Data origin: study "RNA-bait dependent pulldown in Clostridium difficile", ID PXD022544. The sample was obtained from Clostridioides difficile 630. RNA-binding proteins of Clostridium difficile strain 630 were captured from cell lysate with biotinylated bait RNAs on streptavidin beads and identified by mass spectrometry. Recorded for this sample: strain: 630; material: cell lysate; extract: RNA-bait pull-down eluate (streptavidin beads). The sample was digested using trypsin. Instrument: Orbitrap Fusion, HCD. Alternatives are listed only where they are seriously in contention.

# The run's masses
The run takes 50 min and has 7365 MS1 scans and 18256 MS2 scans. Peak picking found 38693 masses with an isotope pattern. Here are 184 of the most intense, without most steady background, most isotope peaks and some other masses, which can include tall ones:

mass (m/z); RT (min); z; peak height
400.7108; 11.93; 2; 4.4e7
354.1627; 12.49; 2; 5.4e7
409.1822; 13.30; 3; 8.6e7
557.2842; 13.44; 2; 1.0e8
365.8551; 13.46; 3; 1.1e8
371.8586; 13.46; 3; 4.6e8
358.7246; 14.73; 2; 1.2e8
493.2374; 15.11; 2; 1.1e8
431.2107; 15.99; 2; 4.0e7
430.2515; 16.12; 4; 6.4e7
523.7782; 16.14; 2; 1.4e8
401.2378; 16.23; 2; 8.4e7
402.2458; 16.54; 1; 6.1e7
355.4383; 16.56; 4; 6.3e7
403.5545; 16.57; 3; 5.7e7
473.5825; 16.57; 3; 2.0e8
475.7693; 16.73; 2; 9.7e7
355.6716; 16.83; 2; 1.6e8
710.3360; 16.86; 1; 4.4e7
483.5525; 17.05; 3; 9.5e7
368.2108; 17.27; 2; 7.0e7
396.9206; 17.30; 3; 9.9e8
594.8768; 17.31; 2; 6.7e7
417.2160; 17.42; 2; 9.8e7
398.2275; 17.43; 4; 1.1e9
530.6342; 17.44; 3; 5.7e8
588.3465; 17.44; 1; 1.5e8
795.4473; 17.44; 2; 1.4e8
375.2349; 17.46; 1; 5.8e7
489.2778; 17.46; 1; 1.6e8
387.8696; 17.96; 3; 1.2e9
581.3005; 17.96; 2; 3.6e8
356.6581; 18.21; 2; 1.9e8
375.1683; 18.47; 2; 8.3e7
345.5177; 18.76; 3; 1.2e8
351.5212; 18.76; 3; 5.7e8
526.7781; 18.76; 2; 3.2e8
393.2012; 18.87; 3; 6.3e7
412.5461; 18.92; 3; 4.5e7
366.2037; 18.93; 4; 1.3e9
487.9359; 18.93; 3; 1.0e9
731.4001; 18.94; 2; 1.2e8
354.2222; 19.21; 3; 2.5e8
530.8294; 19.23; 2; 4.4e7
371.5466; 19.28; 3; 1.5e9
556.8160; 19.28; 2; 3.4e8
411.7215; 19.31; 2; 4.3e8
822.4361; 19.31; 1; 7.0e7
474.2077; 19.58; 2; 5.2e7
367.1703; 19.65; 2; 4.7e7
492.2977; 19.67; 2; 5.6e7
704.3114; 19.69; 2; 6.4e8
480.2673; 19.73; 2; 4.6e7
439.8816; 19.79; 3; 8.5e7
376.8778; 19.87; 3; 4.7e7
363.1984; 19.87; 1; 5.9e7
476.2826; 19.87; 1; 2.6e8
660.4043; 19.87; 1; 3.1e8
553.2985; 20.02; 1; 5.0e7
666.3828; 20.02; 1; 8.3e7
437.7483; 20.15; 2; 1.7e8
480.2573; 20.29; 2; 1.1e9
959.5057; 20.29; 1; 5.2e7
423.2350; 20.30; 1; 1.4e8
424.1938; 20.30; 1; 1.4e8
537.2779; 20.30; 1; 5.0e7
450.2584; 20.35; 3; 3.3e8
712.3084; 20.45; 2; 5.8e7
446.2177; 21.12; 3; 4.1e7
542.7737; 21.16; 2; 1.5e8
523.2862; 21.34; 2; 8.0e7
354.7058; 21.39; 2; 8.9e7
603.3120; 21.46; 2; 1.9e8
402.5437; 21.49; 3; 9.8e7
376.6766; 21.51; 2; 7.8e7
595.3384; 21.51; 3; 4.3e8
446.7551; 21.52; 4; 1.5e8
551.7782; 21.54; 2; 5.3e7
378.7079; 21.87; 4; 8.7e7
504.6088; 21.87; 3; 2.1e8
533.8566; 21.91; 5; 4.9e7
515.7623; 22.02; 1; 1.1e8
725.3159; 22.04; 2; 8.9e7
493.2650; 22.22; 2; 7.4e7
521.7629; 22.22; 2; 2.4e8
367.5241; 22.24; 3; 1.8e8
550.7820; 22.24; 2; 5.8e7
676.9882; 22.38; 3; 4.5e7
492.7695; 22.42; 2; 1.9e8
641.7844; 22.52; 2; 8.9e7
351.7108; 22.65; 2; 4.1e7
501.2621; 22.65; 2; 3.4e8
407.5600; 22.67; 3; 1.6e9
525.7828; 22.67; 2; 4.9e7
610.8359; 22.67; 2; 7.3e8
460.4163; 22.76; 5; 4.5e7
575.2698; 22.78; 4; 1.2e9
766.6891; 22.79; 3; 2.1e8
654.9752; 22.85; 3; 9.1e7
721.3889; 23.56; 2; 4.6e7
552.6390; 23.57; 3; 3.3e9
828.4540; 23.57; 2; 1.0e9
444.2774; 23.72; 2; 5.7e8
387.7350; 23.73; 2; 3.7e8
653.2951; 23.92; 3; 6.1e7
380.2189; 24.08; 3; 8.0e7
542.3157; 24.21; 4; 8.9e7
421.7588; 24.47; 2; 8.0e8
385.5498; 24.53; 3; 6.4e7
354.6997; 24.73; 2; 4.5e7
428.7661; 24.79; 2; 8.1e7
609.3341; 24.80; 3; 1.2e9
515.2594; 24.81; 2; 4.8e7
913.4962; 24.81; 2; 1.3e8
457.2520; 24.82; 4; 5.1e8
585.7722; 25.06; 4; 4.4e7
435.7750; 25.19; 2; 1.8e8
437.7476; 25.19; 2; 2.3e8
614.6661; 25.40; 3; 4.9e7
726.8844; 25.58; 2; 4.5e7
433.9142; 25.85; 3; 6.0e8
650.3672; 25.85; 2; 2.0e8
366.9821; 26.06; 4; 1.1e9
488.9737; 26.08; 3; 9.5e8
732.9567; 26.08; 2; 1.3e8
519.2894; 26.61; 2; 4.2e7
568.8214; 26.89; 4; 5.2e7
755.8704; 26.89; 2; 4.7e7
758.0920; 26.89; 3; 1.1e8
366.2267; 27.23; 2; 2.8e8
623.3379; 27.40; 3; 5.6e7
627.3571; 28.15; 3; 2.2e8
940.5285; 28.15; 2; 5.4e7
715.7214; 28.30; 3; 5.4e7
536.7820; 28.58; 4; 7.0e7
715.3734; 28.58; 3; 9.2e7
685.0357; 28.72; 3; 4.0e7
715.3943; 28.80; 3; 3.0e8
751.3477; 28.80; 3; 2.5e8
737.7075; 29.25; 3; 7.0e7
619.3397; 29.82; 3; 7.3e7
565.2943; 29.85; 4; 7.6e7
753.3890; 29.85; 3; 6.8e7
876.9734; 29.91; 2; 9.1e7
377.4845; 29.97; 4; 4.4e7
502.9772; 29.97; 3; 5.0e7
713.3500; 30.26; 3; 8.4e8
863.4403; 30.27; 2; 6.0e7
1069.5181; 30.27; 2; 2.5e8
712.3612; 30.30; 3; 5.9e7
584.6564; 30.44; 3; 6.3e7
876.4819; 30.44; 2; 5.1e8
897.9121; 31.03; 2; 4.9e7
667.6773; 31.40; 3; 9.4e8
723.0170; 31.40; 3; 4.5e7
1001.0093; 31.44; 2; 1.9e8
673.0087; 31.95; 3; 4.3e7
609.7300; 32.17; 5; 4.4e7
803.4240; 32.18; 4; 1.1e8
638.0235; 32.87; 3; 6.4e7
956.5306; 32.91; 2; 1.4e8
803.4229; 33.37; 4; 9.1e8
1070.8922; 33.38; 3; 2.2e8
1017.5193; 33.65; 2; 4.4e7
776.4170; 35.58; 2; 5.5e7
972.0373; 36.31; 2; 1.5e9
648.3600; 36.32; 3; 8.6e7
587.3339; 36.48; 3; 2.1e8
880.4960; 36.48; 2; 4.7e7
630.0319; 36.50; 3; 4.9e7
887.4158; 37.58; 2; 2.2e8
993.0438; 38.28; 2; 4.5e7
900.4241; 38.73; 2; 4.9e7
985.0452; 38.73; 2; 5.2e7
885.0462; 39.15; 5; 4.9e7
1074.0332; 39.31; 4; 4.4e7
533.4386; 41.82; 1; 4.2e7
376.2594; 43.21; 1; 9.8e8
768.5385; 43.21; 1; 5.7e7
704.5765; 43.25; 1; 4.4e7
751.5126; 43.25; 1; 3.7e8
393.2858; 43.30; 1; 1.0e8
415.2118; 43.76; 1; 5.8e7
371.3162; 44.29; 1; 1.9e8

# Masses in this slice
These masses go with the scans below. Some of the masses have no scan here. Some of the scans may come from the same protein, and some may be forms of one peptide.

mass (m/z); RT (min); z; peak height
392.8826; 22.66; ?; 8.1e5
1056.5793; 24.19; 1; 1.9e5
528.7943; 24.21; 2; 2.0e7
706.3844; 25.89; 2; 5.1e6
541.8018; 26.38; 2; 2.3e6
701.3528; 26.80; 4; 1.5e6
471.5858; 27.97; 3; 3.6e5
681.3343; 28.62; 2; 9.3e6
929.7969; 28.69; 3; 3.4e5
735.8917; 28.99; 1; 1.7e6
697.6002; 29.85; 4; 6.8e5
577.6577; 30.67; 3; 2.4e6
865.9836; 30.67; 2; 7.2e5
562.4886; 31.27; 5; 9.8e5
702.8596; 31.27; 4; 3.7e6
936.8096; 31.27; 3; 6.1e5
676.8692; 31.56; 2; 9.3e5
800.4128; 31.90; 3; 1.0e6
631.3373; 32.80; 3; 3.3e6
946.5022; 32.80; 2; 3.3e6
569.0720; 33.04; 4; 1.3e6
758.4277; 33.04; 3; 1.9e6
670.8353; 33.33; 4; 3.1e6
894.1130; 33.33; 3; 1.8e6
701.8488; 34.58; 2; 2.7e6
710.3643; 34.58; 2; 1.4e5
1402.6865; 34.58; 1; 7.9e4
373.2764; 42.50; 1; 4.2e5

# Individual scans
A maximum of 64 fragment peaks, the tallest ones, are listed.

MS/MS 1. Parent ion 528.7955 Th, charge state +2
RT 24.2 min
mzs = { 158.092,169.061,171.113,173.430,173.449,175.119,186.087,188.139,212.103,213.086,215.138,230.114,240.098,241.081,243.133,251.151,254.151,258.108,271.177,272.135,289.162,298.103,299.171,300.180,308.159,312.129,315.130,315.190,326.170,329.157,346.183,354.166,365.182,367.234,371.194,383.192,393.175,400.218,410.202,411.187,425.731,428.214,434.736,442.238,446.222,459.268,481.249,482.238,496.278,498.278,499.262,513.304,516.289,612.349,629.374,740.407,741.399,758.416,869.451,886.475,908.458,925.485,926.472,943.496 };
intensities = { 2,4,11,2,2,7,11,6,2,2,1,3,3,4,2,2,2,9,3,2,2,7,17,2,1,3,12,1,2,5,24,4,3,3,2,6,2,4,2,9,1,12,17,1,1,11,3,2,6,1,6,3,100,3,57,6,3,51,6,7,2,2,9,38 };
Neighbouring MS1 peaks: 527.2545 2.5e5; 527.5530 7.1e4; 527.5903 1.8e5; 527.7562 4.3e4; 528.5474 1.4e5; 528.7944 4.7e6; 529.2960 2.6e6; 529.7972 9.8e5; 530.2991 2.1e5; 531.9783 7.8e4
Interpretation: LGQEIGLGNR (0.99)
From: Pyruvate:ferredoxin oxidoreductase (pfo, Q183B6)
Interpreted peaks: [(158.092, "y1-NH3"), (171.113, "b2"), (175.119, "y1"), (186.087, "internal GQ"), (215.138, "internal EI-CO"), (230.114, "internal QE-CO"), (240.098, "internal QE-H2O"), (243.133, "internal EI"), (258.108, "internal QE"), (271.177, "a3"), (272.135, "y2-NH3"), (289.162, "y2"), (299.171, "b3"), (315.130, "internal GQE"), (315.190, "y6^2"), (329.157, "y3-NH3"), (346.183, "y3"), (371.194, "internal QEI"), (400.218, "a4"), (410.202, "b4-H2O"), (411.187, "b4-NH3"), (428.214, "b4"), (434.736, "y8-H2O^2"), (442.238, "y4-NH3"), (459.268, "y4"), (499.262, "y5-NH3"), (516.289, "y5"), (612.349, "y6-NH3"), (629.374, "y6"), (740.407, "y7-H2O"), (758.416, "y7"), (869.451, "y8-NH3"), (886.475, "y8"), (925.485, "y9-H2O"), (926.472, "y9-NH3"), (943.496, "y9")]

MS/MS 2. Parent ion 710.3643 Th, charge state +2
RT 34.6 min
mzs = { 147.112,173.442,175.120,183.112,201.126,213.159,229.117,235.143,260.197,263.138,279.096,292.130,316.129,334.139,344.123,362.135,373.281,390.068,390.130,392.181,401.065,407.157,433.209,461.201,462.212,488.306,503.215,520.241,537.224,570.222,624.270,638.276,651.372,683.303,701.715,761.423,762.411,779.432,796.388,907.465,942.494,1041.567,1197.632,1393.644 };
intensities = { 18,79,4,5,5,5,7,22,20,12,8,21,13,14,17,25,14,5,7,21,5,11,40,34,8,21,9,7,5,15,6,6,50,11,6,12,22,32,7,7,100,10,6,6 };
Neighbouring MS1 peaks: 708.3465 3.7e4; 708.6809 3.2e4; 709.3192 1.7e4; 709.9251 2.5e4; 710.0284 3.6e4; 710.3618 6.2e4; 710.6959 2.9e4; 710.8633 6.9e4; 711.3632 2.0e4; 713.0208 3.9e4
Interpretation: QSYVYQYDLLK (0.98)
From: Pyruvate:ferredoxin oxidoreductase (pfo, Q183B6)
Interpreted peaks: [(147.112, "y1"), (229.117, "internal DL"), (235.143, "internal YV-CO"), (260.197, "y2"), (263.138, "internal YV"), (279.096, "internal YD"), (292.130, "internal YQ"), (362.135, "b3-NH3"), (373.281, "y3"), (392.181, "internal YDL"), (407.157, "internal QYD"), (461.201, "b4-NH3"), (488.306, "y4"), (520.241, "internal QYDL"), (570.222, "internal YQYD"), (624.270, "b5-NH3"), (651.372, "y5"), (761.423, "y6-H2O"), (762.411, "y6-NH3"), (779.432, "y6"), (942.494, "y7"), (1041.567, "y8")]

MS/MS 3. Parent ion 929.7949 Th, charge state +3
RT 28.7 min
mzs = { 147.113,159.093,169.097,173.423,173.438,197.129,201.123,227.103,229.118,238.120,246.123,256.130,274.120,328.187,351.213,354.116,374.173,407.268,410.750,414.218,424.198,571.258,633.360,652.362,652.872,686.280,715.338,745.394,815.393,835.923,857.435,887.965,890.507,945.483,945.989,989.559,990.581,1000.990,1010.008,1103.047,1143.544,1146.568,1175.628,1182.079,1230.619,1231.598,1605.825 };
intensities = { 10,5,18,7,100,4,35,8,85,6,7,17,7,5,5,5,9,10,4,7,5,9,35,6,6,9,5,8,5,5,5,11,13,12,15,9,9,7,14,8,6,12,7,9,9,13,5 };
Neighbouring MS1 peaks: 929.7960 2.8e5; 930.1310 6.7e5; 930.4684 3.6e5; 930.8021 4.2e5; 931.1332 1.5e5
Interpretation: VEVPASWEN[Deamidated]AVDADKGEVKEPEFIK (0.95)
From: Pyruvate:ferredoxin oxidoreductase (pfo, Q183B6)
Interpreted peaks: [(147.113, "y1"), (159.093, "imm(W)"), (169.097, "internal PA"), (197.129, "internal VP"), (201.123, "a2"), (227.103, "internal EP"), (229.118, "b2"), (238.120, "internal PAS-H2O"), (246.123, "internal SW-CO"), (256.130, "internal PAS"), (274.120, "internal SW"), (328.187, "b3"), (374.173, "internal PEF"), (407.268, "y3"), (633.360, "y5"), (652.362, "y11^2"), (686.280, "internal PASWEN[Deamidated]"), (745.394, "y13^2"), (887.965, "y16^2"), (890.507, "y7"), (945.483, "y17^2"), (945.989, "y17^2 M+1"), (989.559, "y8"), (1000.990, "y18-H2O^2"), (1010.008, "y18^2"), (1103.047, "y19^2"), (1146.568, "y20^2"), (1175.628, "y10"), (1182.079, "y21^2"), (1230.619, "y22^2")]

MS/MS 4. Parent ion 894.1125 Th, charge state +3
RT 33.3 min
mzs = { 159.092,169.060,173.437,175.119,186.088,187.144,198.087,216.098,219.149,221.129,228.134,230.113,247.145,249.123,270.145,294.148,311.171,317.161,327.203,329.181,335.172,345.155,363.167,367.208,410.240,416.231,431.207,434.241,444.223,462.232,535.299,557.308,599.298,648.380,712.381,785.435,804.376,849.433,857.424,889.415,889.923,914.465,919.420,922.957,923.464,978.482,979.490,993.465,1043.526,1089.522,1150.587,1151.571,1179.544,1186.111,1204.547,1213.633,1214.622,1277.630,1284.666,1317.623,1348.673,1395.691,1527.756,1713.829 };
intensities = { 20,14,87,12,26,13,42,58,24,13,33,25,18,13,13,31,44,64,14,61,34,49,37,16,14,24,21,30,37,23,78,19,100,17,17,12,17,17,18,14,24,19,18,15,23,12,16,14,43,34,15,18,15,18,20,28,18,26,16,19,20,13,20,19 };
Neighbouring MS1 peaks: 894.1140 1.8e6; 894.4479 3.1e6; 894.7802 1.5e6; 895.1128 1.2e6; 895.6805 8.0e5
Interpretation: GGTFVLNTIWDQAGLEEHLPAHM[Oxidation]K (0.99)
From: Pyruvate:ferredoxin oxidoreductase (pfo, Q183B6)
Interpreted peaks: [(159.092, "imm(W)"), (198.087, "b3-H2O"), (216.098, "b3"), (294.148, "y2"), (311.171, "internal LNT-H2O"), (327.203, "internal VLN"), (329.181, "internal LNT"), (335.172, "a4"), (345.155, "b4-H2O"), (363.167, "b4"), (367.208, "y3-CH4SO"), (431.207, "y3"), (434.241, "a5"), (444.223, "b5-H2O"), (462.232, "b5"), (535.299, "y5-CH4SO"), (557.308, "b6-H2O"), (599.298, "y5"), (648.380, "y6-CH4SO"), (712.381, "y6"), (849.433, "y7"), (857.424, "y15-CH4SO^2"), (889.415, "y15^2"), (889.923, "y15^2 M+1"), (978.482, "y8"), (1043.526, "y9-CH4SO"), (1089.522, "y9-H2O"), (1150.587, "y20-H2O^2"), (1213.633, "y11-CH4SO"), (1277.630, "y11"), (1284.666, "y12-CH4SO"), (1348.673, "y12"), (1527.756, "y14-CH4SO"), (1713.829, "y15-CH4SO")]

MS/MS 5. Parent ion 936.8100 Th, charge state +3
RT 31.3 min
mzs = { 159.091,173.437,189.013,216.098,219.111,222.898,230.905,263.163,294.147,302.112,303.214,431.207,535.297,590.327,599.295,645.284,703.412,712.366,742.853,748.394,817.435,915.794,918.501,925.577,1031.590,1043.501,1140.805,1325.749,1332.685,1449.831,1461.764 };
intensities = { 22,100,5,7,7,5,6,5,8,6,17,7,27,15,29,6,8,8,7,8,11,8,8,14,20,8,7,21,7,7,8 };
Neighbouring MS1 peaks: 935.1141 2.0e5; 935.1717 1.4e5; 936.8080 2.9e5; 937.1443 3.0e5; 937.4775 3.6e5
Against scan 4, this peptide measures about 128.09 Da heavier. Shared peaks include scan 4's y2, y3 and y5. Shifted by that mass: that scan's b5 to 590.327 (b6 here).
Interpretation: KGGTFVLNTIWDQAGLEEHLPAHM[Oxidation]K (0.90)
From: Pyruvate:ferredoxin oxidoreductase (pfo, Q183B6)
Interpreted peaks: [(159.091, "imm(W)"), (216.098, "internal GGT"), (294.147, "y2"), (431.207, "y3"), (535.297, "y5-CH4SO"), (590.327, "b6"), (599.295, "y5"), (703.412, "b7"), (918.501, "b9"), (1031.590, "b10"), (1332.685, "b12")]

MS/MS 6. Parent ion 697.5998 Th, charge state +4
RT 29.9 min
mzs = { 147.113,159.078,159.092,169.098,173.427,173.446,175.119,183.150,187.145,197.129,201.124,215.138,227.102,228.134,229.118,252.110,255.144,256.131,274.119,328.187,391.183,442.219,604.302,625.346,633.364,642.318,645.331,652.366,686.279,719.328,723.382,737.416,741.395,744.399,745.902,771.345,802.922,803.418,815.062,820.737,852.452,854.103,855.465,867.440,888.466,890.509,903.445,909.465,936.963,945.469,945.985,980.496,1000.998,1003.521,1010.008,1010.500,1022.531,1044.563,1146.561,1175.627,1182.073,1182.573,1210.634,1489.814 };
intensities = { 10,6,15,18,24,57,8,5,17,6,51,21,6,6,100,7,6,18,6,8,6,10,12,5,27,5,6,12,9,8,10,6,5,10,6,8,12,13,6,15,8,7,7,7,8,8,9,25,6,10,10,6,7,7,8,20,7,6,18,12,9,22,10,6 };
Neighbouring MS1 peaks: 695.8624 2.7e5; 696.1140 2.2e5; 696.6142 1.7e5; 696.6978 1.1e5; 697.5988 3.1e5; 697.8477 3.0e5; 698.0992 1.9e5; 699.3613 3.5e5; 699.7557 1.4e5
Same neutral mass as scan 3, in a different charge state. The peaks in common include scan 3's y5, y7, y10, y11^2, y17^2, y18^2, y20^2 and y21^2.
Interpretation: VEVPASWEN[Deamidated]AVDADKGEVKEPEFIK (0.85)
From: Pyruvate:ferredoxin oxidoreductase (pfo, Q183B6)
Interpreted peaks: [(147.113, "y1"), (159.078, "internal AS"), (159.092, "imm(W)"), (169.098, "internal PA"), (197.129, "internal VP"), (201.124, "a2"), (227.102, "internal EP"), (229.118, "b2"), (256.131, "internal PAS"), (274.119, "internal SW"), (328.187, "b3"), (633.364, "y5"), (652.366, "y11^2"), (686.279, "internal PASWEN[Deamidated]"), (744.399, "y6-H2O"), (802.922, "y14^2"), (803.418, "y14^2 M+1"), (820.737, "y22^3"), (852.452, "y15^2"), (890.509, "y7"), (936.963, "y17-NH3^2"), (945.469, "y17^2"), (1000.998, "y18-H2O^2"), (1010.008, "y18^2"), (1146.561, "y20^2"), (1175.627, "y10"), (1182.073, "y21^2"), (1182.573, "y21^2 M+1"), (1489.814, "y13")]

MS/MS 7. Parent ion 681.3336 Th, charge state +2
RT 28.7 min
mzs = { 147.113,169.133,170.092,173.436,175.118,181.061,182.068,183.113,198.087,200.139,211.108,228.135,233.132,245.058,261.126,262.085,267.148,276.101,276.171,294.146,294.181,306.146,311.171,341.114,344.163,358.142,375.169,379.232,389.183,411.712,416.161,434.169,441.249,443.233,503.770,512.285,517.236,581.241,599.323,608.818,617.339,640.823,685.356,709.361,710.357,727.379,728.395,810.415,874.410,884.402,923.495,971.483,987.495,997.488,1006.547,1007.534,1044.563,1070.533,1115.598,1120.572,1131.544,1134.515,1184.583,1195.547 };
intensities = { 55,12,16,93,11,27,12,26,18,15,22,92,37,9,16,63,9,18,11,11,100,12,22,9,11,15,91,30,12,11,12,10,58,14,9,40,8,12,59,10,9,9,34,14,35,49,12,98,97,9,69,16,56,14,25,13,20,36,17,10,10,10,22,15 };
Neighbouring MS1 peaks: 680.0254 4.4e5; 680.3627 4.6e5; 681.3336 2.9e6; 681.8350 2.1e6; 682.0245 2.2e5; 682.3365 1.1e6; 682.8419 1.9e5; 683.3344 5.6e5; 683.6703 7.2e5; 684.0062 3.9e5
Interpretation: INM[Oxidation]IM[Oxidation]QSAFFK (0.99)
From: Pyruvate:ferredoxin oxidoreductase (pfo, Q183B6)
Interpreted peaks: [(147.113, "y1"), (200.139, "a2"), (211.108, "b2-NH3"), (228.135, "b2"), (233.132, "internal M[Oxidation]I-CO"), (261.126, "internal M[Oxidation]I"), (262.085, "internal NM[Oxidation]"), (276.101, "internal M[Oxidation]Q"), (276.171, "y2-H2O"), (294.181, "y2"), (306.146, "internal SAF"), (311.171, "b3-CH4SO"), (358.142, "b3-NH3"), (375.169, "b3"), (389.183, "internal IM[Oxidation]Q"), (434.169, "internal M[Oxidation]QSA"), (441.249, "y3"), (512.285, "y4"), (599.323, "y5"), (709.361, "y6-H2O"), (710.357, "y6-NH3"), (727.379, "y6"), (810.415, "y7-CH4SO"), (874.410, "y7"), (923.495, "y8-CH4SO"), (987.495, "y8"), (1070.533, "y9-CH4SO")]

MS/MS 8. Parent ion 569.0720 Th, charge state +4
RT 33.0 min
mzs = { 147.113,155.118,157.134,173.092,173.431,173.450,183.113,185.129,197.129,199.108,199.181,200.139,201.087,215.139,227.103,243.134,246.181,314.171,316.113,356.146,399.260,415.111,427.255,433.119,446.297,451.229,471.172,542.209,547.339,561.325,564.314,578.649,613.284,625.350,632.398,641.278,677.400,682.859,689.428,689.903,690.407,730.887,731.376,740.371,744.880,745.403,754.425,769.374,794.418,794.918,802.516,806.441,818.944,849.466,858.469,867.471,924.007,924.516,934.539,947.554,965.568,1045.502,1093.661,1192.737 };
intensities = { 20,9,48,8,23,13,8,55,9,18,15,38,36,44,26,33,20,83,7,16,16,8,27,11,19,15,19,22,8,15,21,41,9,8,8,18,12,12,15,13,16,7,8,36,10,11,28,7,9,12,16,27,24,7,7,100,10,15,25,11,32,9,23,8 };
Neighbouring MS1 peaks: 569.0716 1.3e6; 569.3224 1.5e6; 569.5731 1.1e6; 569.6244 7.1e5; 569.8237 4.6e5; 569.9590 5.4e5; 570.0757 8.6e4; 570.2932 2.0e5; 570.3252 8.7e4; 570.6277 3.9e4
Interpretation: LAEIIPEEDAVKYLKDSIVK (0.99)
From: Pyruvate:ferredoxin oxidoreductase (pfo, Q183B6)
Interpreted peaks: [(147.113, "y1"), (157.134, "a2"), (173.092, "internal AE-CO"), (185.129, "b2"), (199.108, "internal PE-CO"), (201.087, "internal AE"), (215.139, "y4-NH3^2"), (227.103, "internal PE"), (243.134, "internal EI"), (246.181, "y2"), (314.171, "b3"), (316.113, "internal EDA"), (356.146, "internal PEE"), (399.260, "a4"), (427.255, "b4"), (446.297, "y4"), (471.172, "internal PEED"), (542.209, "internal PEEDA"), (547.339, "y9^2"), (561.325, "y5"), (578.649, "y15^3"), (641.278, "internal PEEDAV"), (689.903, "y12^2"), (690.407, "y12^2 M+1"), (754.425, "y13^2"), (818.944, "y14^2"), (858.469, "y15-H2O^2"), (867.471, "y15^2"), (924.007, "y16^2"), (924.516, "y16^2 M+1"), (947.554, "y8-H2O"), (965.568, "y8"), (1093.661, "y9"), (1192.737, "y10")]

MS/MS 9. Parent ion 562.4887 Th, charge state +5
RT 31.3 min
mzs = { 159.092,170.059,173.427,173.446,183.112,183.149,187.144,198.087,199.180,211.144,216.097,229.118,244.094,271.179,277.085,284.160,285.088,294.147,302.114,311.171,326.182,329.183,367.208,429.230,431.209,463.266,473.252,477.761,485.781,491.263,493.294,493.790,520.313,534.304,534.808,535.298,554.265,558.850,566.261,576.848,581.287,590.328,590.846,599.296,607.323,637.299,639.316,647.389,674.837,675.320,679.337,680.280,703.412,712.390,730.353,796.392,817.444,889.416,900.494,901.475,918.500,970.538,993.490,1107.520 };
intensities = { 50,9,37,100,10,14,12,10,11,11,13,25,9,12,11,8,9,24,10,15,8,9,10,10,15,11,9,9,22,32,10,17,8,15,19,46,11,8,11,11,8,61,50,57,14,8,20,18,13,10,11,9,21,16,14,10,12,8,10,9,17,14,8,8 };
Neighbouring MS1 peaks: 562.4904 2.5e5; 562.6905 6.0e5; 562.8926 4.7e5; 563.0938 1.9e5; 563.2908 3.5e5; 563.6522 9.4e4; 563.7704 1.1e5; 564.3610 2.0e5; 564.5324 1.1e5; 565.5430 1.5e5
The same neutral mass as scan 5, at another charge and at about the same time. The peaks in common include scan 5's b6, b7, b9, y2, y3 and y5.
Interpretation: KGGTFVLNTIWDQAGLEEHLPAHM[Oxidation]K (0.99)
From: Pyruvate:ferredoxin oxidoreductase (pfo, Q183B6)
Interpreted peaks: [(159.092, "imm(W)"), (198.087, "internal GGT-H2O"), (216.097, "internal GGT"), (294.147, "y2"), (311.171, "internal LNT-H2O"), (326.182, "b4-H2O"), (329.183, "internal LNT"), (367.208, "y3-CH4SO"), (431.209, "y3"), (463.266, "a5"), (473.252, "b5-H2O"), (491.263, "b5"), (535.298, "y5-CH4SO"), (554.265, "y9^2"), (590.328, "b6"), (599.296, "y5"), (639.316, "y11^2"), (674.837, "y12^2"), (703.412, "b7"), (730.353, "y13-NH3^2"), (817.444, "b8"), (889.416, "y15^2"), (900.494, "b9-H2O"), (901.475, "b9-NH3"), (918.500, "b9"), (1107.520, "y9")]

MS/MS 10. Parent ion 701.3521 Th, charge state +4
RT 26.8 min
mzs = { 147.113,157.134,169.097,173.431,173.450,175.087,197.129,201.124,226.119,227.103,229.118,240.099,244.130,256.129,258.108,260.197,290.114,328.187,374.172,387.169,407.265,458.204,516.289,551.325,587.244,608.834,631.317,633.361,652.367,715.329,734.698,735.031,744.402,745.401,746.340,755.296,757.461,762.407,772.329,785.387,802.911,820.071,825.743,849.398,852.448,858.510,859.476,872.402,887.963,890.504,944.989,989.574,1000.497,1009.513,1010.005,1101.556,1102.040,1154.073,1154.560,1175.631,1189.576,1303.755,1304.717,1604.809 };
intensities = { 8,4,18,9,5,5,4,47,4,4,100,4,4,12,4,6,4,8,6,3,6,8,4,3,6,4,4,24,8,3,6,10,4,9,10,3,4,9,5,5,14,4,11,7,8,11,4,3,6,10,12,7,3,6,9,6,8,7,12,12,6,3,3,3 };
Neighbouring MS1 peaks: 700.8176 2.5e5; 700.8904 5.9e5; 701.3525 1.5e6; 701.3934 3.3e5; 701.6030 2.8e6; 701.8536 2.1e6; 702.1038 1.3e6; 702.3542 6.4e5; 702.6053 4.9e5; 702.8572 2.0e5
Relative to scan 6, this peptide measures about 15.01 Da heavier. Shared peaks include scan 6's b3, y1, y5, y7, y10, y11^2, y14^2 and y15^2. Moved by the same mass, divided by the ion's charge: that scan's y20^2 to 1154.073, y21^2 to 1189.576, y22^3 to 825.743.
Interpretation: VEVPASW[Oxidation]ENAVDADKGEVKEPEFIK (0.70)
From: Pyruvate:ferredoxin oxidoreductase (pfo, Q183B6), if the peptide is right
Interpreted peaks: [(147.113, "y1"), (169.097, "internal PA"), (197.129, "internal VP"), (201.124, "a2"), (227.103, "internal EP"), (229.118, "b2"), (244.130, "internal DK"), (256.129, "internal PAS"), (260.197, "y2"), (290.114, "internal SW[Oxidation]"), (328.187, "b3"), (374.172, "internal PEF"), (407.265, "y3"), (458.204, "internal PASW[Oxidation]"), (587.244, "internal PASW[Oxidation]E"), (633.361, "y5"), (652.367, "y11^2"), (744.402, "y6-H2O"), (745.401, "y13^2"), (762.407, "y6"), (785.387, "b7"), (802.911, "y14^2"), (825.743, "y22^3"), (852.448, "y15^2"), (887.963, "y16^2"), (890.504, "y7"), (944.989, "y17^2"), (989.574, "y8"), (1000.497, "y18-H2O^2"), (1009.513, "y18^2"), (1010.005, "y18^2 M+1"), (1101.556, "y19-H2O^2"), (1102.040, "y19-NH3^2"), (1154.073, "y20^2"), (1175.631, "y10"), (1189.576, "y21^2"), (1604.809, "y14")]

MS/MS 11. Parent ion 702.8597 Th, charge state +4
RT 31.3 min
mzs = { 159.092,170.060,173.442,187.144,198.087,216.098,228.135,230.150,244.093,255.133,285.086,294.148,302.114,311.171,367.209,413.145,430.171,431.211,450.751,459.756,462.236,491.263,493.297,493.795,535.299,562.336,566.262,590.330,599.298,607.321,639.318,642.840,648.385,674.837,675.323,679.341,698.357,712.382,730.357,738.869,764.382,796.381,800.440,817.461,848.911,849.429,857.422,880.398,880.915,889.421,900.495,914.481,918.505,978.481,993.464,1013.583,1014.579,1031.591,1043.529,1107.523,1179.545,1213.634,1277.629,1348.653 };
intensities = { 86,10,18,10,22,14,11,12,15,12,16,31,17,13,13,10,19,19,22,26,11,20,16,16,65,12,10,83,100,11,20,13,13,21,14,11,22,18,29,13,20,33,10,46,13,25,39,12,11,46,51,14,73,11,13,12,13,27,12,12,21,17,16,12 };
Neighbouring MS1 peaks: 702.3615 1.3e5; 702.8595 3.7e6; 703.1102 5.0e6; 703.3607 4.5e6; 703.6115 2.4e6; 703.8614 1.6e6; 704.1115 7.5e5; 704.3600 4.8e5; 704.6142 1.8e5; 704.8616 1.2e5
Same neutral mass as scan 5, at another charge and at about the same time. The peaks in common include scan 5's b6, b9, b10, y2, y3 and y5.
Interpretation: KGGTFVLNTIWDQAGLEEHLPAHM[Oxidation]K (0.99)
From: Pyruvate:ferredoxin oxidoreductase (pfo, Q183B6)
Interpreted peaks: [(159.092, "imm(W)"), (198.087, "internal NT-H2O"), (216.098, "internal NT"), (228.135, "internal LN"), (230.150, "y2-CH4SO"), (244.093, "internal DQ"), (294.148, "y2"), (302.114, "internal WD"), (367.209, "y3-CH4SO"), (430.171, "internal WDQ"), (431.211, "y3"), (450.751, "b9-H2O^2"), (459.756, "b9^2"), (491.263, "b5"), (535.299, "y5-CH4SO"), (562.336, "a6"), (590.330, "b6"), (599.298, "y5"), (607.321, "y11-CH4SO^2"), (639.318, "y11^2"), (642.840, "y12-CH4SO^2"), (648.385, "y6-CH4SO"), (674.837, "y12^2"), (698.357, "parent-H2O^4"), (712.382, "y6"), (730.357, "y13-NH3^2"), (738.869, "y13^2"), (764.382, "y14-CH4SO^2"), (796.381, "y14^2"), (817.461, "b8"), (857.422, "y15-CH4SO^2"), (880.915, "y15-NH3^2"), (889.421, "y15^2"), (900.495, "b9-H2O"), (914.481, "y8-CH4SO"), (918.505, "b9"), (978.481, "y8"), (1013.583, "b10-H2O"), (1014.579, "b10-H2O M+1"), (1031.591, "b10"), (1043.529, "y9-CH4SO"), (1107.523, "y9"), (1213.634, "y11-CH4SO"), (1277.629, "y11")]

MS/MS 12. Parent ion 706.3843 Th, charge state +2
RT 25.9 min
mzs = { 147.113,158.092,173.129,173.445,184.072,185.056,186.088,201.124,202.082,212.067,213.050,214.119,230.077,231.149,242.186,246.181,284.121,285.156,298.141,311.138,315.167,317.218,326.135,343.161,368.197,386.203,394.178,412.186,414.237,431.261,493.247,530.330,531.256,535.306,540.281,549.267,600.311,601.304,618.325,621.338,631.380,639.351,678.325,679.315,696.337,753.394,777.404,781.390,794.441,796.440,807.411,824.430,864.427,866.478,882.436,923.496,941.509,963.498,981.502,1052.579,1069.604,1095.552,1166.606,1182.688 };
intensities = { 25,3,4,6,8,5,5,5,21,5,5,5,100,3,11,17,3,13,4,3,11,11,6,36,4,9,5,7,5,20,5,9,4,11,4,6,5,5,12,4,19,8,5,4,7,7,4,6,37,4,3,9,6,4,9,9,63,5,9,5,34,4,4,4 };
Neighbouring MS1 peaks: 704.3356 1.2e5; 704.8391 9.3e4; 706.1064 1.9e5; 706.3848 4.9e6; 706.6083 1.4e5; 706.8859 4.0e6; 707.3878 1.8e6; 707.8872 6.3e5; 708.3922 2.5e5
Interpretation: NDIKFYTVNAVK (0.99)
From: Pyruvate:ferredoxin oxidoreductase (pfo, Q183B6)
Interpreted peaks: [(147.113, "y1"), (158.092, "internal NA-CO"), (173.129, "internal TV-CO"), (186.088, "internal NA"), (201.124, "internal TV"), (202.082, "a2"), (212.067, "b2-H2O"), (213.050, "b2-NH3"), (214.119, "internal VN"), (230.077, "b2"), (242.186, "internal IK"), (246.181, "y2"), (285.156, "internal VNA"), (311.138, "internal FY"), (315.167, "a3"), (317.218, "y3"), (326.135, "b3-NH3"), (343.161, "b3"), (386.203, "internal TVNA"), (394.178, "internal FYT-H2O"), (412.186, "internal FYT"), (414.237, "y4-NH3"), (431.261, "y4"), (530.330, "y5"), (535.306, "y9^2"), (540.281, "internal KFYT"), (600.311, "b5-H2O"), (601.304, "b5-NH3"), (618.325, "b5"), (631.380, "y6"), (753.394, "a6"), (781.390, "b6"), (794.441, "y7"), (864.427, "b7-H2O"), (882.436, "b7"), (923.496, "y8-H2O"), (941.509, "y8"), (963.498, "b8-H2O"), (981.502, "b8"), (1052.579, "y9-NH3"), (1069.604, "y9"), (1095.552, "b9"), (1182.688, "y10")]

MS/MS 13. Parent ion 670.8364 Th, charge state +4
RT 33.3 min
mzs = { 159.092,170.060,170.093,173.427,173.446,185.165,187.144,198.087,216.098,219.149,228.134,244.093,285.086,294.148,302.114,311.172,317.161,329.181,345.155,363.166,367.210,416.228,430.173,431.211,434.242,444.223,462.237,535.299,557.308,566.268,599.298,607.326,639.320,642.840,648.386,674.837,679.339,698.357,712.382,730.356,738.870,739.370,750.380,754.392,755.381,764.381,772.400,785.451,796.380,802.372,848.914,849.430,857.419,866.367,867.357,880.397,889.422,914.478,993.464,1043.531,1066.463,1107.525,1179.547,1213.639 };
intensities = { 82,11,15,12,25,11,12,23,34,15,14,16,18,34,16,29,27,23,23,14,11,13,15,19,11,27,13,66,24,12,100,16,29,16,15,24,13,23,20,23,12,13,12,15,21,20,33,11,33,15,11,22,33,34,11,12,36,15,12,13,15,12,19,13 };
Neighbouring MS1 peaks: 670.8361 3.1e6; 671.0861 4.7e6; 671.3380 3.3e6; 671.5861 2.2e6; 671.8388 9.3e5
Same neutral mass as scan 4, at another charge and at about the same time. Recurring here: scan 4's b3, b4, b5, y2, y3, y5, y6 and y15^2.
Interpretation: GGTFVLNTIWDQAGLEEHLPAHM[Oxidation]K (0.99)
From: Pyruvate:ferredoxin oxidoreductase (pfo, Q183B6)
Interpreted peaks: [(159.092, "imm(W)"), (198.087, "b3-H2O"), (216.098, "b3"), (228.134, "internal LN"), (244.093, "internal DQ"), (294.148, "y2"), (302.114, "internal WD"), (311.172, "internal LNT-H2O"), (329.181, "internal LNT"), (345.155, "b4-H2O"), (363.166, "b4"), (367.210, "y3-CH4SO"), (430.173, "internal WDQ"), (431.211, "y3"), (434.242, "a5"), (444.223, "b5-H2O"), (462.237, "b5"), (535.299, "y5-CH4SO"), (557.308, "b6-H2O"), (599.298, "y5"), (639.320, "y11^2"), (642.840, "y12-CH4SO^2"), (648.386, "y6-CH4SO"), (674.837, "y12^2"), (712.382, "y6"), (730.356, "y13-NH3^2"), (738.870, "y13^2"), (739.370, "y13^2 M+1"), (764.381, "y14-CH4SO^2"), (772.400, "b8-H2O"), (796.380, "y14^2"), (857.419, "y15-CH4SO^2"), (889.422, "y15^2"), (1043.531, "y9-CH4SO"), (1107.525, "y9"), (1213.639, "y11-CH4SO")]

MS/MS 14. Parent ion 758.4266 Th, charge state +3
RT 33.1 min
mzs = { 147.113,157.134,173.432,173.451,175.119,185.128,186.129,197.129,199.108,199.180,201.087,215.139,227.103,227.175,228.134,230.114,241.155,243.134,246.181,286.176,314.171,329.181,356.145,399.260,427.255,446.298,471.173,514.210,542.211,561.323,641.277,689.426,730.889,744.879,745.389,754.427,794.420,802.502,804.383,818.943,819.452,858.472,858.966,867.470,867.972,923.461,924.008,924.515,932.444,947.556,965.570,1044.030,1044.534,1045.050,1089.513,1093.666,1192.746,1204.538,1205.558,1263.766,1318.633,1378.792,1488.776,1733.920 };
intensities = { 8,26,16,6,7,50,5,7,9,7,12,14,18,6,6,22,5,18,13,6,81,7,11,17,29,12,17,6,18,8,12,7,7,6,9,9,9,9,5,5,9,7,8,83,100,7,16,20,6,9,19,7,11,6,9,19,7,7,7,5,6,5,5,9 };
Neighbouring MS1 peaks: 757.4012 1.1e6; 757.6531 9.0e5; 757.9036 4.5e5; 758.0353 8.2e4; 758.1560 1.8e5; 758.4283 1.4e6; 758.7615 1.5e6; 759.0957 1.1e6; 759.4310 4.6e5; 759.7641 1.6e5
The same neutral mass as scan 8, in a different charge state and at about the same time. Shared peaks include scan 8's y4, y5, y8, y9, y13^2, y14^2, y15^2 and y16^2.
Interpretation: LAEIIPEEDAVKYLKDSIVK (0.99)
From: Pyruvate:ferredoxin oxidoreductase (pfo, Q183B6)
Interpreted peaks: [(147.113, "y1"), (157.134, "a2"), (185.128, "b2"), (186.129, "b2 M+1"), (199.108, "internal PE-CO"), (199.180, "internal II-CO"), (201.087, "internal AE"), (215.139, "y4-NH3^2"), (227.103, "internal PE"), (227.175, "internal II"), (243.134, "internal EI"), (246.181, "y2"), (286.176, "a3"), (314.171, "b3"), (356.145, "internal PEE"), (399.260, "a4"), (427.255, "b4"), (446.298, "y4"), (471.173, "internal PEED"), (542.211, "internal PEEDA"), (561.323, "y5"), (641.277, "internal PEEDAV"), (689.426, "y6"), (754.427, "y13^2"), (802.502, "y7"), (818.943, "y14^2"), (858.472, "y15-H2O^2"), (867.470, "y15^2"), (867.972, "y15^2 M+1"), (924.008, "y16^2"), (924.515, "y16^2 M+1"), (947.556, "y8-H2O"), (965.570, "y8"), (1093.666, "y9"), (1263.766, "y11"), (1378.792, "y12"), (1733.920, "y15")]

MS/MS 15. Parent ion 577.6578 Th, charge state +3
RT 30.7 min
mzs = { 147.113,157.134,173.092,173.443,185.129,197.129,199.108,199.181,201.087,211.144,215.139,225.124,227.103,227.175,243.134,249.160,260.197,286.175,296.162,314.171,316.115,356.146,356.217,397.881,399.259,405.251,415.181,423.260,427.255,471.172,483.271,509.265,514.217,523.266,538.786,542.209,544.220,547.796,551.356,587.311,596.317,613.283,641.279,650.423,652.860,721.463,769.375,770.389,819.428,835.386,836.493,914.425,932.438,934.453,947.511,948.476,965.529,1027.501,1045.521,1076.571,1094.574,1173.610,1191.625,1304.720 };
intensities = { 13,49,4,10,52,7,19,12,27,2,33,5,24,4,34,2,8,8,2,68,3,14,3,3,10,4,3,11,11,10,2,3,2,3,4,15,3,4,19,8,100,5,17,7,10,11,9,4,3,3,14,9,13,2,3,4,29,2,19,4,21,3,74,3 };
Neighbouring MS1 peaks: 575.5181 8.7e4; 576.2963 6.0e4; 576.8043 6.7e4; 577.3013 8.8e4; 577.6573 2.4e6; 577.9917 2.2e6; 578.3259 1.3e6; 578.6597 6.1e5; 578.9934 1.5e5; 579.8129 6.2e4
Relative to scan 14, the neutral mass is about 542.31 Da lighter. Recurring here: that scan's b2, b3, b4 and y1. Moved by the same mass: that scan's y7 to 260.197 (y2 here), y8 to 423.260 (y3 here), y9 to 551.356 (y4 here), y11 to 721.463 (y6 here), y12 to 836.493 (y7 here).
Interpretation: LAEIIPEEDAVKYLK (0.99)
From: Pyruvate:ferredoxin oxidoreductase (pfo, Q183B6)
Interpreted peaks: [(147.113, "y1"), (157.134, "a2"), (173.092, "internal AE-CO"), (185.129, "b2"), (199.108, "internal PE-CO"), (199.181, "internal II-CO"), (201.087, "internal AE"), (211.144, "internal IP"), (215.139, "internal EI-CO"), (225.124, "internal EI-H2O"), (227.103, "internal PE"), (227.175, "internal II"), (243.134, "internal EI"), (260.197, "y2"), (286.175, "a3"), (296.162, "b3-H2O"), (314.171, "b3"), (316.115, "internal EDA"), (356.146, "internal PEE"), (356.217, "internal EII"), (399.259, "a4"), (405.251, "y3-H2O"), (415.181, "internal EDAV"), (423.260, "y3"), (427.255, "b4"), (471.172, "internal PEED"), (483.271, "y8^2"), (538.786, "y9-H2O^2"), (542.209, "internal PEEDA"), (547.796, "y9^2"), (551.356, "y4"), (587.311, "y10-H2O^2"), (596.317, "y10^2"), (641.279, "internal PEEDAV"), (650.423, "y5"), (652.860, "y11^2"), (721.463, "y6"), (836.493, "y7"), (947.511, "y8-H2O"), (965.529, "y8"), (1076.571, "y9-H2O"), (1094.574, "y9"), (1173.610, "y10-H2O"), (1191.625, "y10"), (1304.720, "y11")]

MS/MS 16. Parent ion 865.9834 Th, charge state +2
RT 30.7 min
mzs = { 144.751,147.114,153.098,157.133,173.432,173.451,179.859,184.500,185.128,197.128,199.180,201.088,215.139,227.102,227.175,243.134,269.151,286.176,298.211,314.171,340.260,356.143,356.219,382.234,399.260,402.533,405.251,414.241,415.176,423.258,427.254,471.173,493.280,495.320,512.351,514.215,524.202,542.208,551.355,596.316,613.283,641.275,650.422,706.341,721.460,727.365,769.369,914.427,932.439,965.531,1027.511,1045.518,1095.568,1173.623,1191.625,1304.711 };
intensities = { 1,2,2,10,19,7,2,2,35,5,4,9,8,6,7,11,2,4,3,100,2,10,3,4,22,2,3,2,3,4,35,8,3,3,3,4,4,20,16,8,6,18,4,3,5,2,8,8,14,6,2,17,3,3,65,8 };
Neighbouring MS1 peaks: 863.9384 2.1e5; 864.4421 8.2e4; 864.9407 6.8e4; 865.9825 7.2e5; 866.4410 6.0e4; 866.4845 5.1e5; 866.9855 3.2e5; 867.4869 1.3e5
The same neutral mass as scan 15, at another charge and at about the same time. The peaks in common include that scan's y3, y4, y5, y6, y8, y10, y10^2 and y11.
Interpretation: LAEIIPEEDAVKYLK (0.99)
From: Pyruvate:ferredoxin oxidoreductase (pfo, Q183B6)
Interpreted peaks: [(147.114, "y1"), (157.133, "a2"), (185.128, "b2"), (199.180, "internal II-CO"), (201.088, "internal AE"), (215.139, "internal EI-CO"), (227.102, "internal PE"), (227.175, "internal II"), (243.134, "internal EI"), (286.176, "a3"), (314.171, "b3"), (356.143, "internal PEE"), (356.219, "internal EII"), (399.260, "a4"), (405.251, "y3-H2O"), (423.258, "y3"), (427.254, "b4"), (471.173, "internal PEED"), (542.208, "internal PEEDA"), (551.355, "y4"), (596.316, "y10^2"), (641.275, "internal PEEDAV"), (650.422, "y5"), (721.460, "y6"), (965.531, "y8"), (1173.623, "y10-H2O"), (1191.625, "y10"), (1304.711, "y11")]

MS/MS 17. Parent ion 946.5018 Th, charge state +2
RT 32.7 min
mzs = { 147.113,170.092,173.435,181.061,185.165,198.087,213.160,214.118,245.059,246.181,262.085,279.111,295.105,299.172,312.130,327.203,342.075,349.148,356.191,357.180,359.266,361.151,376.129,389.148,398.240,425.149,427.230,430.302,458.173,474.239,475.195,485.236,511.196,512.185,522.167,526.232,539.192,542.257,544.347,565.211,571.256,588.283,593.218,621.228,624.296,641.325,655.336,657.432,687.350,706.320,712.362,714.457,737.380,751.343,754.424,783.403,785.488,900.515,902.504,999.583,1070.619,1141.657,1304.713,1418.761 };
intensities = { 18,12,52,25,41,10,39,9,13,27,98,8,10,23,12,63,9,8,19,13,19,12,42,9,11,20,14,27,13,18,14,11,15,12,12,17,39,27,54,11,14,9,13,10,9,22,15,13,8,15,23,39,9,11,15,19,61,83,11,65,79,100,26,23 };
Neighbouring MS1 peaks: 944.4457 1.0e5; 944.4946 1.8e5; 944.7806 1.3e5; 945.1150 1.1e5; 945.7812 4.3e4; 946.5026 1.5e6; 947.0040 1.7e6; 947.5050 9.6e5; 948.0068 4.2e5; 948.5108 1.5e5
Interpretation: IVNM[Oxidation]NYAAVDAGINALVK (0.99)
From: Pyruvate:ferredoxin oxidoreductase (pfo, Q183B6)
Interpreted peaks: [(147.113, "y1"), (185.165, "a2"), (213.160, "b2"), (214.118, "internal VN"), (246.181, "y2"), (262.085, "internal NM[Oxidation]"), (299.172, "internal INA"), (327.203, "b3"), (349.148, "internal NYA"), (356.191, "internal AGIN"), (359.266, "y3"), (361.151, "internal VNM[Oxidation]"), (376.129, "internal NM[Oxidation]N"), (398.240, "internal NALV"), (425.149, "internal M[Oxidation]NY"), (430.302, "y4"), (474.239, "b4"), (475.195, "internal VNM[Oxidation]N"), (539.192, "internal NM[Oxidation]NY"), (544.347, "y5"), (571.256, "b5-NH3"), (588.283, "b5"), (657.432, "y6"), (687.350, "b6-CH4SO"), (714.457, "y7"), (751.343, "b6"), (783.403, "y15^2"), (785.488, "y8"), (900.515, "y9"), (999.583, "y10"), (1070.619, "y11"), (1141.657, "y12"), (1304.713, "y13"), (1418.761, "y14")]

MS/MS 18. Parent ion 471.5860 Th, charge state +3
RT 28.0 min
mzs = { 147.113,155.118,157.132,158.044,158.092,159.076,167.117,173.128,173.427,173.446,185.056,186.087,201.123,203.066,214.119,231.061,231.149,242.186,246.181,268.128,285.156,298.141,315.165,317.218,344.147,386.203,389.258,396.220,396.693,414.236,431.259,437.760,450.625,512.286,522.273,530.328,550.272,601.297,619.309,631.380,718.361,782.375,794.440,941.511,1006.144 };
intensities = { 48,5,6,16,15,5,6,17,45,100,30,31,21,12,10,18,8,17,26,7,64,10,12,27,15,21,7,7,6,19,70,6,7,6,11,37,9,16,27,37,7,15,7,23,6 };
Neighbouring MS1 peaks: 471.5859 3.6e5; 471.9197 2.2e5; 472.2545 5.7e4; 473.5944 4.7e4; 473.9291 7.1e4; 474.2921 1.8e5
Relative to scan 12, this peptide measures about 0.98 Da heavier. Shared peaks include that scan's y1, y2, y3, y4, y5, y6, y7 and y8. Shifted by that mass: scan 12's b2 to 231.061, b3 to 344.147, b5 to 619.309, b6 to 782.375.
Interpretation: N[Deamidated]DIKFYTVNAVK (0.98)
From: Pyruvate:ferredoxin oxidoreductase (pfo, Q183B6)
Interpreted peaks: [(147.113, "y1"), (158.092, "internal NA-CO"), (173.128, "internal TV-CO"), (186.087, "internal NA"), (201.123, "internal TV"), (203.066, "a2"), (214.119, "internal VN"), (231.061, "b2"), (242.186, "internal IK"), (246.181, "y2"), (285.156, "internal VNA"), (315.165, "internal TVN"), (317.218, "y3"), (344.147, "b3"), (386.203, "internal TVNA"), (414.236, "y4-NH3"), (431.259, "y4"), (530.328, "y5"), (601.297, "b5-H2O"), (619.309, "b5"), (631.380, "y6"), (782.375, "b6"), (794.440, "y7"), (941.511, "y8")]

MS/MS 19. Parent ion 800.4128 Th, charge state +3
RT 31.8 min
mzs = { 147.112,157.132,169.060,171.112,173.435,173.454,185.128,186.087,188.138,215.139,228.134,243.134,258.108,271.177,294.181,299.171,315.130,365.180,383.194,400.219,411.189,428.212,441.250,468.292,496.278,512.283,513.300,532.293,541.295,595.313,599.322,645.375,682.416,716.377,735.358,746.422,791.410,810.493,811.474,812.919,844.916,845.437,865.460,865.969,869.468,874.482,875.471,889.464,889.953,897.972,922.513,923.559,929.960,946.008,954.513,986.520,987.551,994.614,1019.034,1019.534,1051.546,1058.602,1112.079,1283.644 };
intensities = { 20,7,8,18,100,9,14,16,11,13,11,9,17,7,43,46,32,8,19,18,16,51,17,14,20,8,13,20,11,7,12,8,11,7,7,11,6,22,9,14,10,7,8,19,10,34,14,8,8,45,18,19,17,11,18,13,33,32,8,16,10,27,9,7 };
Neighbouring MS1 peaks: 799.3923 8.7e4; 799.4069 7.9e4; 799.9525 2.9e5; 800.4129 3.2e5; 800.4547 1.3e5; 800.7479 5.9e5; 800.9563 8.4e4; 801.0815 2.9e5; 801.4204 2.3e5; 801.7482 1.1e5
Compared with scan 7, the neutral mass is about 1037.56 Da heavier. Recurring here: scan 7's y1, y2, y3, y4 and y5.
Interpretation: LGQEIGLGNRINM[Oxidation]IM[Oxidation]QSAFFK (0.99)
From: Pyruvate:ferredoxin oxidoreductase (pfo, Q183B6)
Interpreted peaks: [(147.112, "y1"), (171.112, "b2"), (228.134, "internal GLG"), (271.177, "a3"), (294.181, "y2"), (299.171, "b3"), (315.130, "internal GQE"), (400.219, "a4"), (411.189, "b4-NH3"), (428.212, "b4"), (441.250, "y3"), (512.283, "y4"), (513.300, "a5"), (541.295, "b5"), (599.322, "y5"), (812.919, "y14-CH4SO^2"), (844.916, "y14^2"), (897.972, "y16-CH4SO^2"), (929.960, "y16^2"), (954.513, "y17-CH4SO^2"), (986.520, "y17^2")]
Another precursor seems to contribute: IAENIAIQTIPM[Oxidation]LR (2+), giving b2 185.128, y4 532.293, y5 645.375, y6 746.422, y7 874.482, y9 1058.602

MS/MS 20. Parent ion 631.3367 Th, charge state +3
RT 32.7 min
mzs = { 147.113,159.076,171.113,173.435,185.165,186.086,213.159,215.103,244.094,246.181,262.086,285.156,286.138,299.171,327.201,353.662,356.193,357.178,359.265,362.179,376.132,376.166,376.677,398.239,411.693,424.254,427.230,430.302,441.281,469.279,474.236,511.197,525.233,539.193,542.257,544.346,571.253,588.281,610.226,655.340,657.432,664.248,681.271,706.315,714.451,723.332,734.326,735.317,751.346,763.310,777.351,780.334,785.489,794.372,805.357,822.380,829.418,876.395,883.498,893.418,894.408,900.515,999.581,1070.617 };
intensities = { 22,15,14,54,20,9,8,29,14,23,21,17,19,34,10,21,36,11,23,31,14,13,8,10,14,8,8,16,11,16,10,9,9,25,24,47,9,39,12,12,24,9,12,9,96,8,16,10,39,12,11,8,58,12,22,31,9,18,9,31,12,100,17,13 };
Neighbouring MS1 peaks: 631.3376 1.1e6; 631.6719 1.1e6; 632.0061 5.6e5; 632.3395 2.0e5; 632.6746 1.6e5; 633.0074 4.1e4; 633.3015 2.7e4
The same neutral mass as scan 17, in a different charge state and at about the same time. Recurring here: that scan's y4, y5, y6, y7, y8, y9, y10 and y11.
Interpretation: IVNM[Oxidation]NYAAVDAGINALVK (0.99)
From: Pyruvate:ferredoxin oxidoreductase (pfo, Q183B6)
Interpreted peaks: [(147.113, "y1"), (171.113, "internal AV"), (185.165, "a2"), (186.086, "internal NA"), (213.159, "b2"), (215.103, "internal VD"), (244.094, "internal DAG"), (246.181, "y2"), (262.086, "internal NM[Oxidation]"), (285.156, "internal GIN"), (286.138, "internal AVD"), (299.171, "internal INA"), (327.201, "b3"), (356.193, "internal AGIN"), (357.178, "internal AAVD"), (359.265, "y3"), (376.132, "internal NM[Oxidation]N"), (398.239, "internal NALV"), (430.302, "y4"), (474.236, "b4"), (539.193, "internal NM[Oxidation]NY"), (544.346, "y5"), (571.253, "b5-NH3"), (588.281, "b5"), (657.432, "y6"), (714.451, "y7"), (751.346, "b6"), (785.489, "y8"), (805.357, "b7-NH3"), (822.380, "b7"), (829.418, "b8-CH4SO"), (876.395, "b8-NH3"), (893.418, "b8"), (900.515, "y9"), (999.581, "y10"), (1070.617, "y11")]

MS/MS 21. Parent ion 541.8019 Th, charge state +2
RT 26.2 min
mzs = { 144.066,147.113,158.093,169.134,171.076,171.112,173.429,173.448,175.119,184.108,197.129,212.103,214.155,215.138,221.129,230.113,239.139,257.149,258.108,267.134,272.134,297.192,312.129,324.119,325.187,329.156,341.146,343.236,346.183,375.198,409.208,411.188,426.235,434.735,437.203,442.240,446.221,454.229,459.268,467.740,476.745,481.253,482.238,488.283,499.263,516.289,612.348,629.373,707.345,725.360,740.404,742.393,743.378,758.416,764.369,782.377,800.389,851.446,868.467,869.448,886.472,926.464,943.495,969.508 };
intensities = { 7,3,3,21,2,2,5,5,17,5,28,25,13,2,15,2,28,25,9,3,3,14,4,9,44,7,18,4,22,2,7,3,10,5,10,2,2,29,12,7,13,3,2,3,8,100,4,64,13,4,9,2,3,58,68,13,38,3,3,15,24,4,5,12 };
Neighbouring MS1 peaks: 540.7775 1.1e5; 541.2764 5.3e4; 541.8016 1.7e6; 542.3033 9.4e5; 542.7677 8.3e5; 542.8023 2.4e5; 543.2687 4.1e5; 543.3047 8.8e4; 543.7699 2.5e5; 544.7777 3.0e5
Compared with scan 1, the neutral mass is about 26.01 Da heavier. The peaks in common include that scan's y1, y3, y4, y5, y6, y7, y8 and y9. Moved by the same mass: that scan's b2 to 197.129, b3 to 325.187, b4 to 454.229.
Interpretation: [Delta:H(2)C(2)]-LGQEIGLGNR (0.90)
From: Pyruvate:ferredoxin oxidoreductase (pfo, Q183B6)
Interpreted peaks: [(158.093, "y1-NH3"), (169.134, "a2"), (171.112, "internal IG"), (175.119, "y1"), (197.129, "b2"), (230.113, "internal QE-CO"), (258.108, "internal QE"), (272.134, "y2-NH3"), (297.192, "a3"), (325.187, "b3"), (329.156, "y3-NH3"), (346.183, "y3"), (426.235, "a4"), (434.735, "y8-H2O^2"), (437.203, "b4-NH3"), (442.240, "y4-NH3"), (454.229, "b4"), (459.268, "y4"), (499.263, "y5-NH3"), (516.289, "y5"), (612.348, "y6-NH3"), (629.373, "y6"), (740.404, "y7-H2O"), (758.416, "y7"), (868.467, "y8-H2O"), (869.448, "y8-NH3"), (886.472, "y8"), (926.464, "y9-NH3"), (943.495, "y9")]

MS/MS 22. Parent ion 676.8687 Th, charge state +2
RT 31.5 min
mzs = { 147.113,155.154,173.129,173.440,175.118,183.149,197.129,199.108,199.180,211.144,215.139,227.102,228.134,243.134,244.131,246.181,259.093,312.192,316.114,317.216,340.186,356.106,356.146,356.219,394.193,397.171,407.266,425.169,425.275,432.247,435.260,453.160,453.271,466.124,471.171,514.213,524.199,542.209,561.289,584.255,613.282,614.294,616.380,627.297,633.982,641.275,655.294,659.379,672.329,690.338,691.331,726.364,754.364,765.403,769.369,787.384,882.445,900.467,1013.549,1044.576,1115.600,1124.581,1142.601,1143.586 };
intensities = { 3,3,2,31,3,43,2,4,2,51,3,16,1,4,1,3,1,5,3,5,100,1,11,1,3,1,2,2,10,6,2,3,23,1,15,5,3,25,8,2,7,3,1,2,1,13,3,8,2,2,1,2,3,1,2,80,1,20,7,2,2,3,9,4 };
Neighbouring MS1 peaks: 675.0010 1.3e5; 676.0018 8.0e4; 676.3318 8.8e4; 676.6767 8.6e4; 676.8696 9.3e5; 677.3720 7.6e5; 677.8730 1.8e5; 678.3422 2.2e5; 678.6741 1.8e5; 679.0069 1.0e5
Interpretation: [Delta:H(2)C(2)]-LAEIIPEEDAVK (0.85)
From: Pyruvate:ferredoxin oxidoreductase (pfo, Q183B6)
Interpreted peaks: [(147.113, "y1"), (183.149, "a2"), (199.108, "internal PE-CO"), (211.144, "b2"), (215.139, "internal EI-CO"), (227.102, "internal PE"), (243.134, "internal EI"), (246.181, "y2"), (259.093, "internal EE"), (312.192, "a3"), (316.114, "internal EDA"), (317.216, "y3"), (340.186, "b3"), (356.146, "internal PEE"), (356.219, "internal EII"), (394.193, "y7^2"), (425.275, "a4"), (432.247, "y4"), (435.260, "b4-H2O"), (453.271, "b4"), (471.171, "internal PEED"), (542.209, "internal PEEDA"), (561.289, "y5"), (641.275, "internal PEEDAV"), (672.329, "y6-H2O"), (690.338, "y6"), (769.369, "y7-H2O"), (787.384, "y7"), (882.445, "y8-H2O"), (900.467, "y8"), (1013.549, "y9"), (1124.581, "y10-H2O"), (1142.601, "y10")]

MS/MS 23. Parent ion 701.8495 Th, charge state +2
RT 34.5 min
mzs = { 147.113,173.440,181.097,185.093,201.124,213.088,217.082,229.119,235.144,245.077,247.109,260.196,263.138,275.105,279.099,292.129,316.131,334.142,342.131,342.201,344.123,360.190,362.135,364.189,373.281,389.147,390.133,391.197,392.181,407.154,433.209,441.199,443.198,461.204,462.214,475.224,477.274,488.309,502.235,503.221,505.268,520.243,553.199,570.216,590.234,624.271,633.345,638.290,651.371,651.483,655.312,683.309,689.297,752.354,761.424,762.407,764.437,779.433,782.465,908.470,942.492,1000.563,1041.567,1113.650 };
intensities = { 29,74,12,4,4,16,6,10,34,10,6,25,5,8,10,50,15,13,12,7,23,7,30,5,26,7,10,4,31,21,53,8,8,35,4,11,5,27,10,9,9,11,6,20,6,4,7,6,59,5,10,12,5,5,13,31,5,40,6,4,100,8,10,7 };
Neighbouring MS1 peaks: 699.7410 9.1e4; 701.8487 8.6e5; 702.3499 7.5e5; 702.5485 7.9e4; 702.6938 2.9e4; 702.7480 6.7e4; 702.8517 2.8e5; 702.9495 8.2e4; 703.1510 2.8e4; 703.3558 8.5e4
Relative to scan 2, this peptide measures about 17.03 Da lighter. Shared peaks include that scan's y1, y2, y3, y4, y5, y6, y7 and y8.
Interpretation: [Gln->pyro-Glu]-QSYVYQYDLLK (0.99)
From: Pyruvate:ferredoxin oxidoreductase (pfo, Q183B6)
Interpreted peaks: [(147.113, "y1"), (201.124, "internal DL-CO"), (229.119, "internal DL"), (235.144, "internal YV-CO"), (260.196, "y2"), (263.138, "internal YV"), (279.099, "internal YD"), (292.129, "internal YQ"), (334.142, "a3"), (342.201, "internal DLL"), (344.123, "b3-H2O"), (362.135, "b3"), (373.281, "y3"), (391.197, "internal VYQ"), (392.181, "internal YDL"), (407.154, "internal QYD"), (433.209, "a4"), (443.198, "b4-H2O"), (461.204, "b4"), (488.309, "y4"), (505.268, "internal YDLL"), (520.243, "internal QYDL"), (570.216, "internal YQYD"), (624.271, "b5"), (651.371, "y5"), (761.424, "y6-H2O"), (762.407, "y6-NH3"), (779.433, "y6"), (942.492, "y7"), (1041.567, "y8")]

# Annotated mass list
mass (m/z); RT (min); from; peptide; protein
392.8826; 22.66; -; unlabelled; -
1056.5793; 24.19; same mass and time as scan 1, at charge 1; LGQEIGLGNR; pfo
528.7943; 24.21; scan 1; LGQEIGLGNR; pfo
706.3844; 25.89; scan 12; NDIKFYTVNAVK; pfo
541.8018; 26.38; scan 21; [Delta:H(2)C(2)]-LGQEIGLGNR; pfo
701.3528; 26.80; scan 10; VEVPASW[Oxidation]ENAVDADKGEVKEPEFIK (uncertain); pfo, if the peptide is right
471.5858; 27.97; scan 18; N[Deamidated]DIKFYTVNAVK; pfo
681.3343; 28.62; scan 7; INM[Oxidation]IM[Oxidation]QSAFFK; pfo
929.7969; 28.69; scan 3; VEVPASWEN[Deamidated]AVDADKGEVKEPEFIK; pfo
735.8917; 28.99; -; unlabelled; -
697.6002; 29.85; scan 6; VEVPASWEN[Deamidated]AVDADKGEVKEPEFIK; pfo
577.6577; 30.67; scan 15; LAEIIPEEDAVKYLK; pfo
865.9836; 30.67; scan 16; LAEIIPEEDAVKYLK; pfo
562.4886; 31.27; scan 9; KGGTFVLNTIWDQAGLEEHLPAHM[Oxidation]K; pfo
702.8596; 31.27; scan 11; KGGTFVLNTIWDQAGLEEHLPAHM[Oxidation]K; pfo
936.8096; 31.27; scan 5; KGGTFVLNTIWDQAGLEEHLPAHM[Oxidation]K; pfo
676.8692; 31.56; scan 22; [Delta:H(2)C(2)]-LAEIIPEEDAVK; pfo
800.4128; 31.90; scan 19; LGQEIGLGNRINM[Oxidation]IM[Oxidation]QSAFFK; pfo
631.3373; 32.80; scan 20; IVNM[Oxidation]NYAAVDAGINALVK; pfo
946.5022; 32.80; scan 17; IVNM[Oxidation]NYAAVDAGINALVK; pfo
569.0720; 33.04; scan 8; LAEIIPEEDAVKYLKDSIVK; pfo
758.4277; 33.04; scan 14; LAEIIPEEDAVKYLKDSIVK; pfo
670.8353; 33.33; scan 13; GGTFVLNTIWDQAGLEEHLPAHM[Oxidation]K; pfo
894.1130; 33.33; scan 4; GGTFVLNTIWDQAGLEEHLPAHM[Oxidation]K; pfo
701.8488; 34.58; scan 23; [Gln->pyro-Glu]-QSYVYQYDLLK; pfo
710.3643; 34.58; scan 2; QSYVYQYDLLK; pfo
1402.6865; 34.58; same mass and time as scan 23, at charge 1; [Gln->pyro-Glu]-QSYVYQYDLLK; pfo
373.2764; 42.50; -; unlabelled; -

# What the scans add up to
- Scans 1, 2, 3, 4, 5, 6, 7, 8, 9, 11, 12, 13, 14, 15, 16, 17, 18, 19, 20, 21, 22 and 23: 12 peptides of Pyruvate:ferredoxin oxidoreductase (pfo, Q183B6). These scans cover residues 491-501, 505-529, 535-587 and 596-638 of its 1179 residues. Scan 10 may belong here too.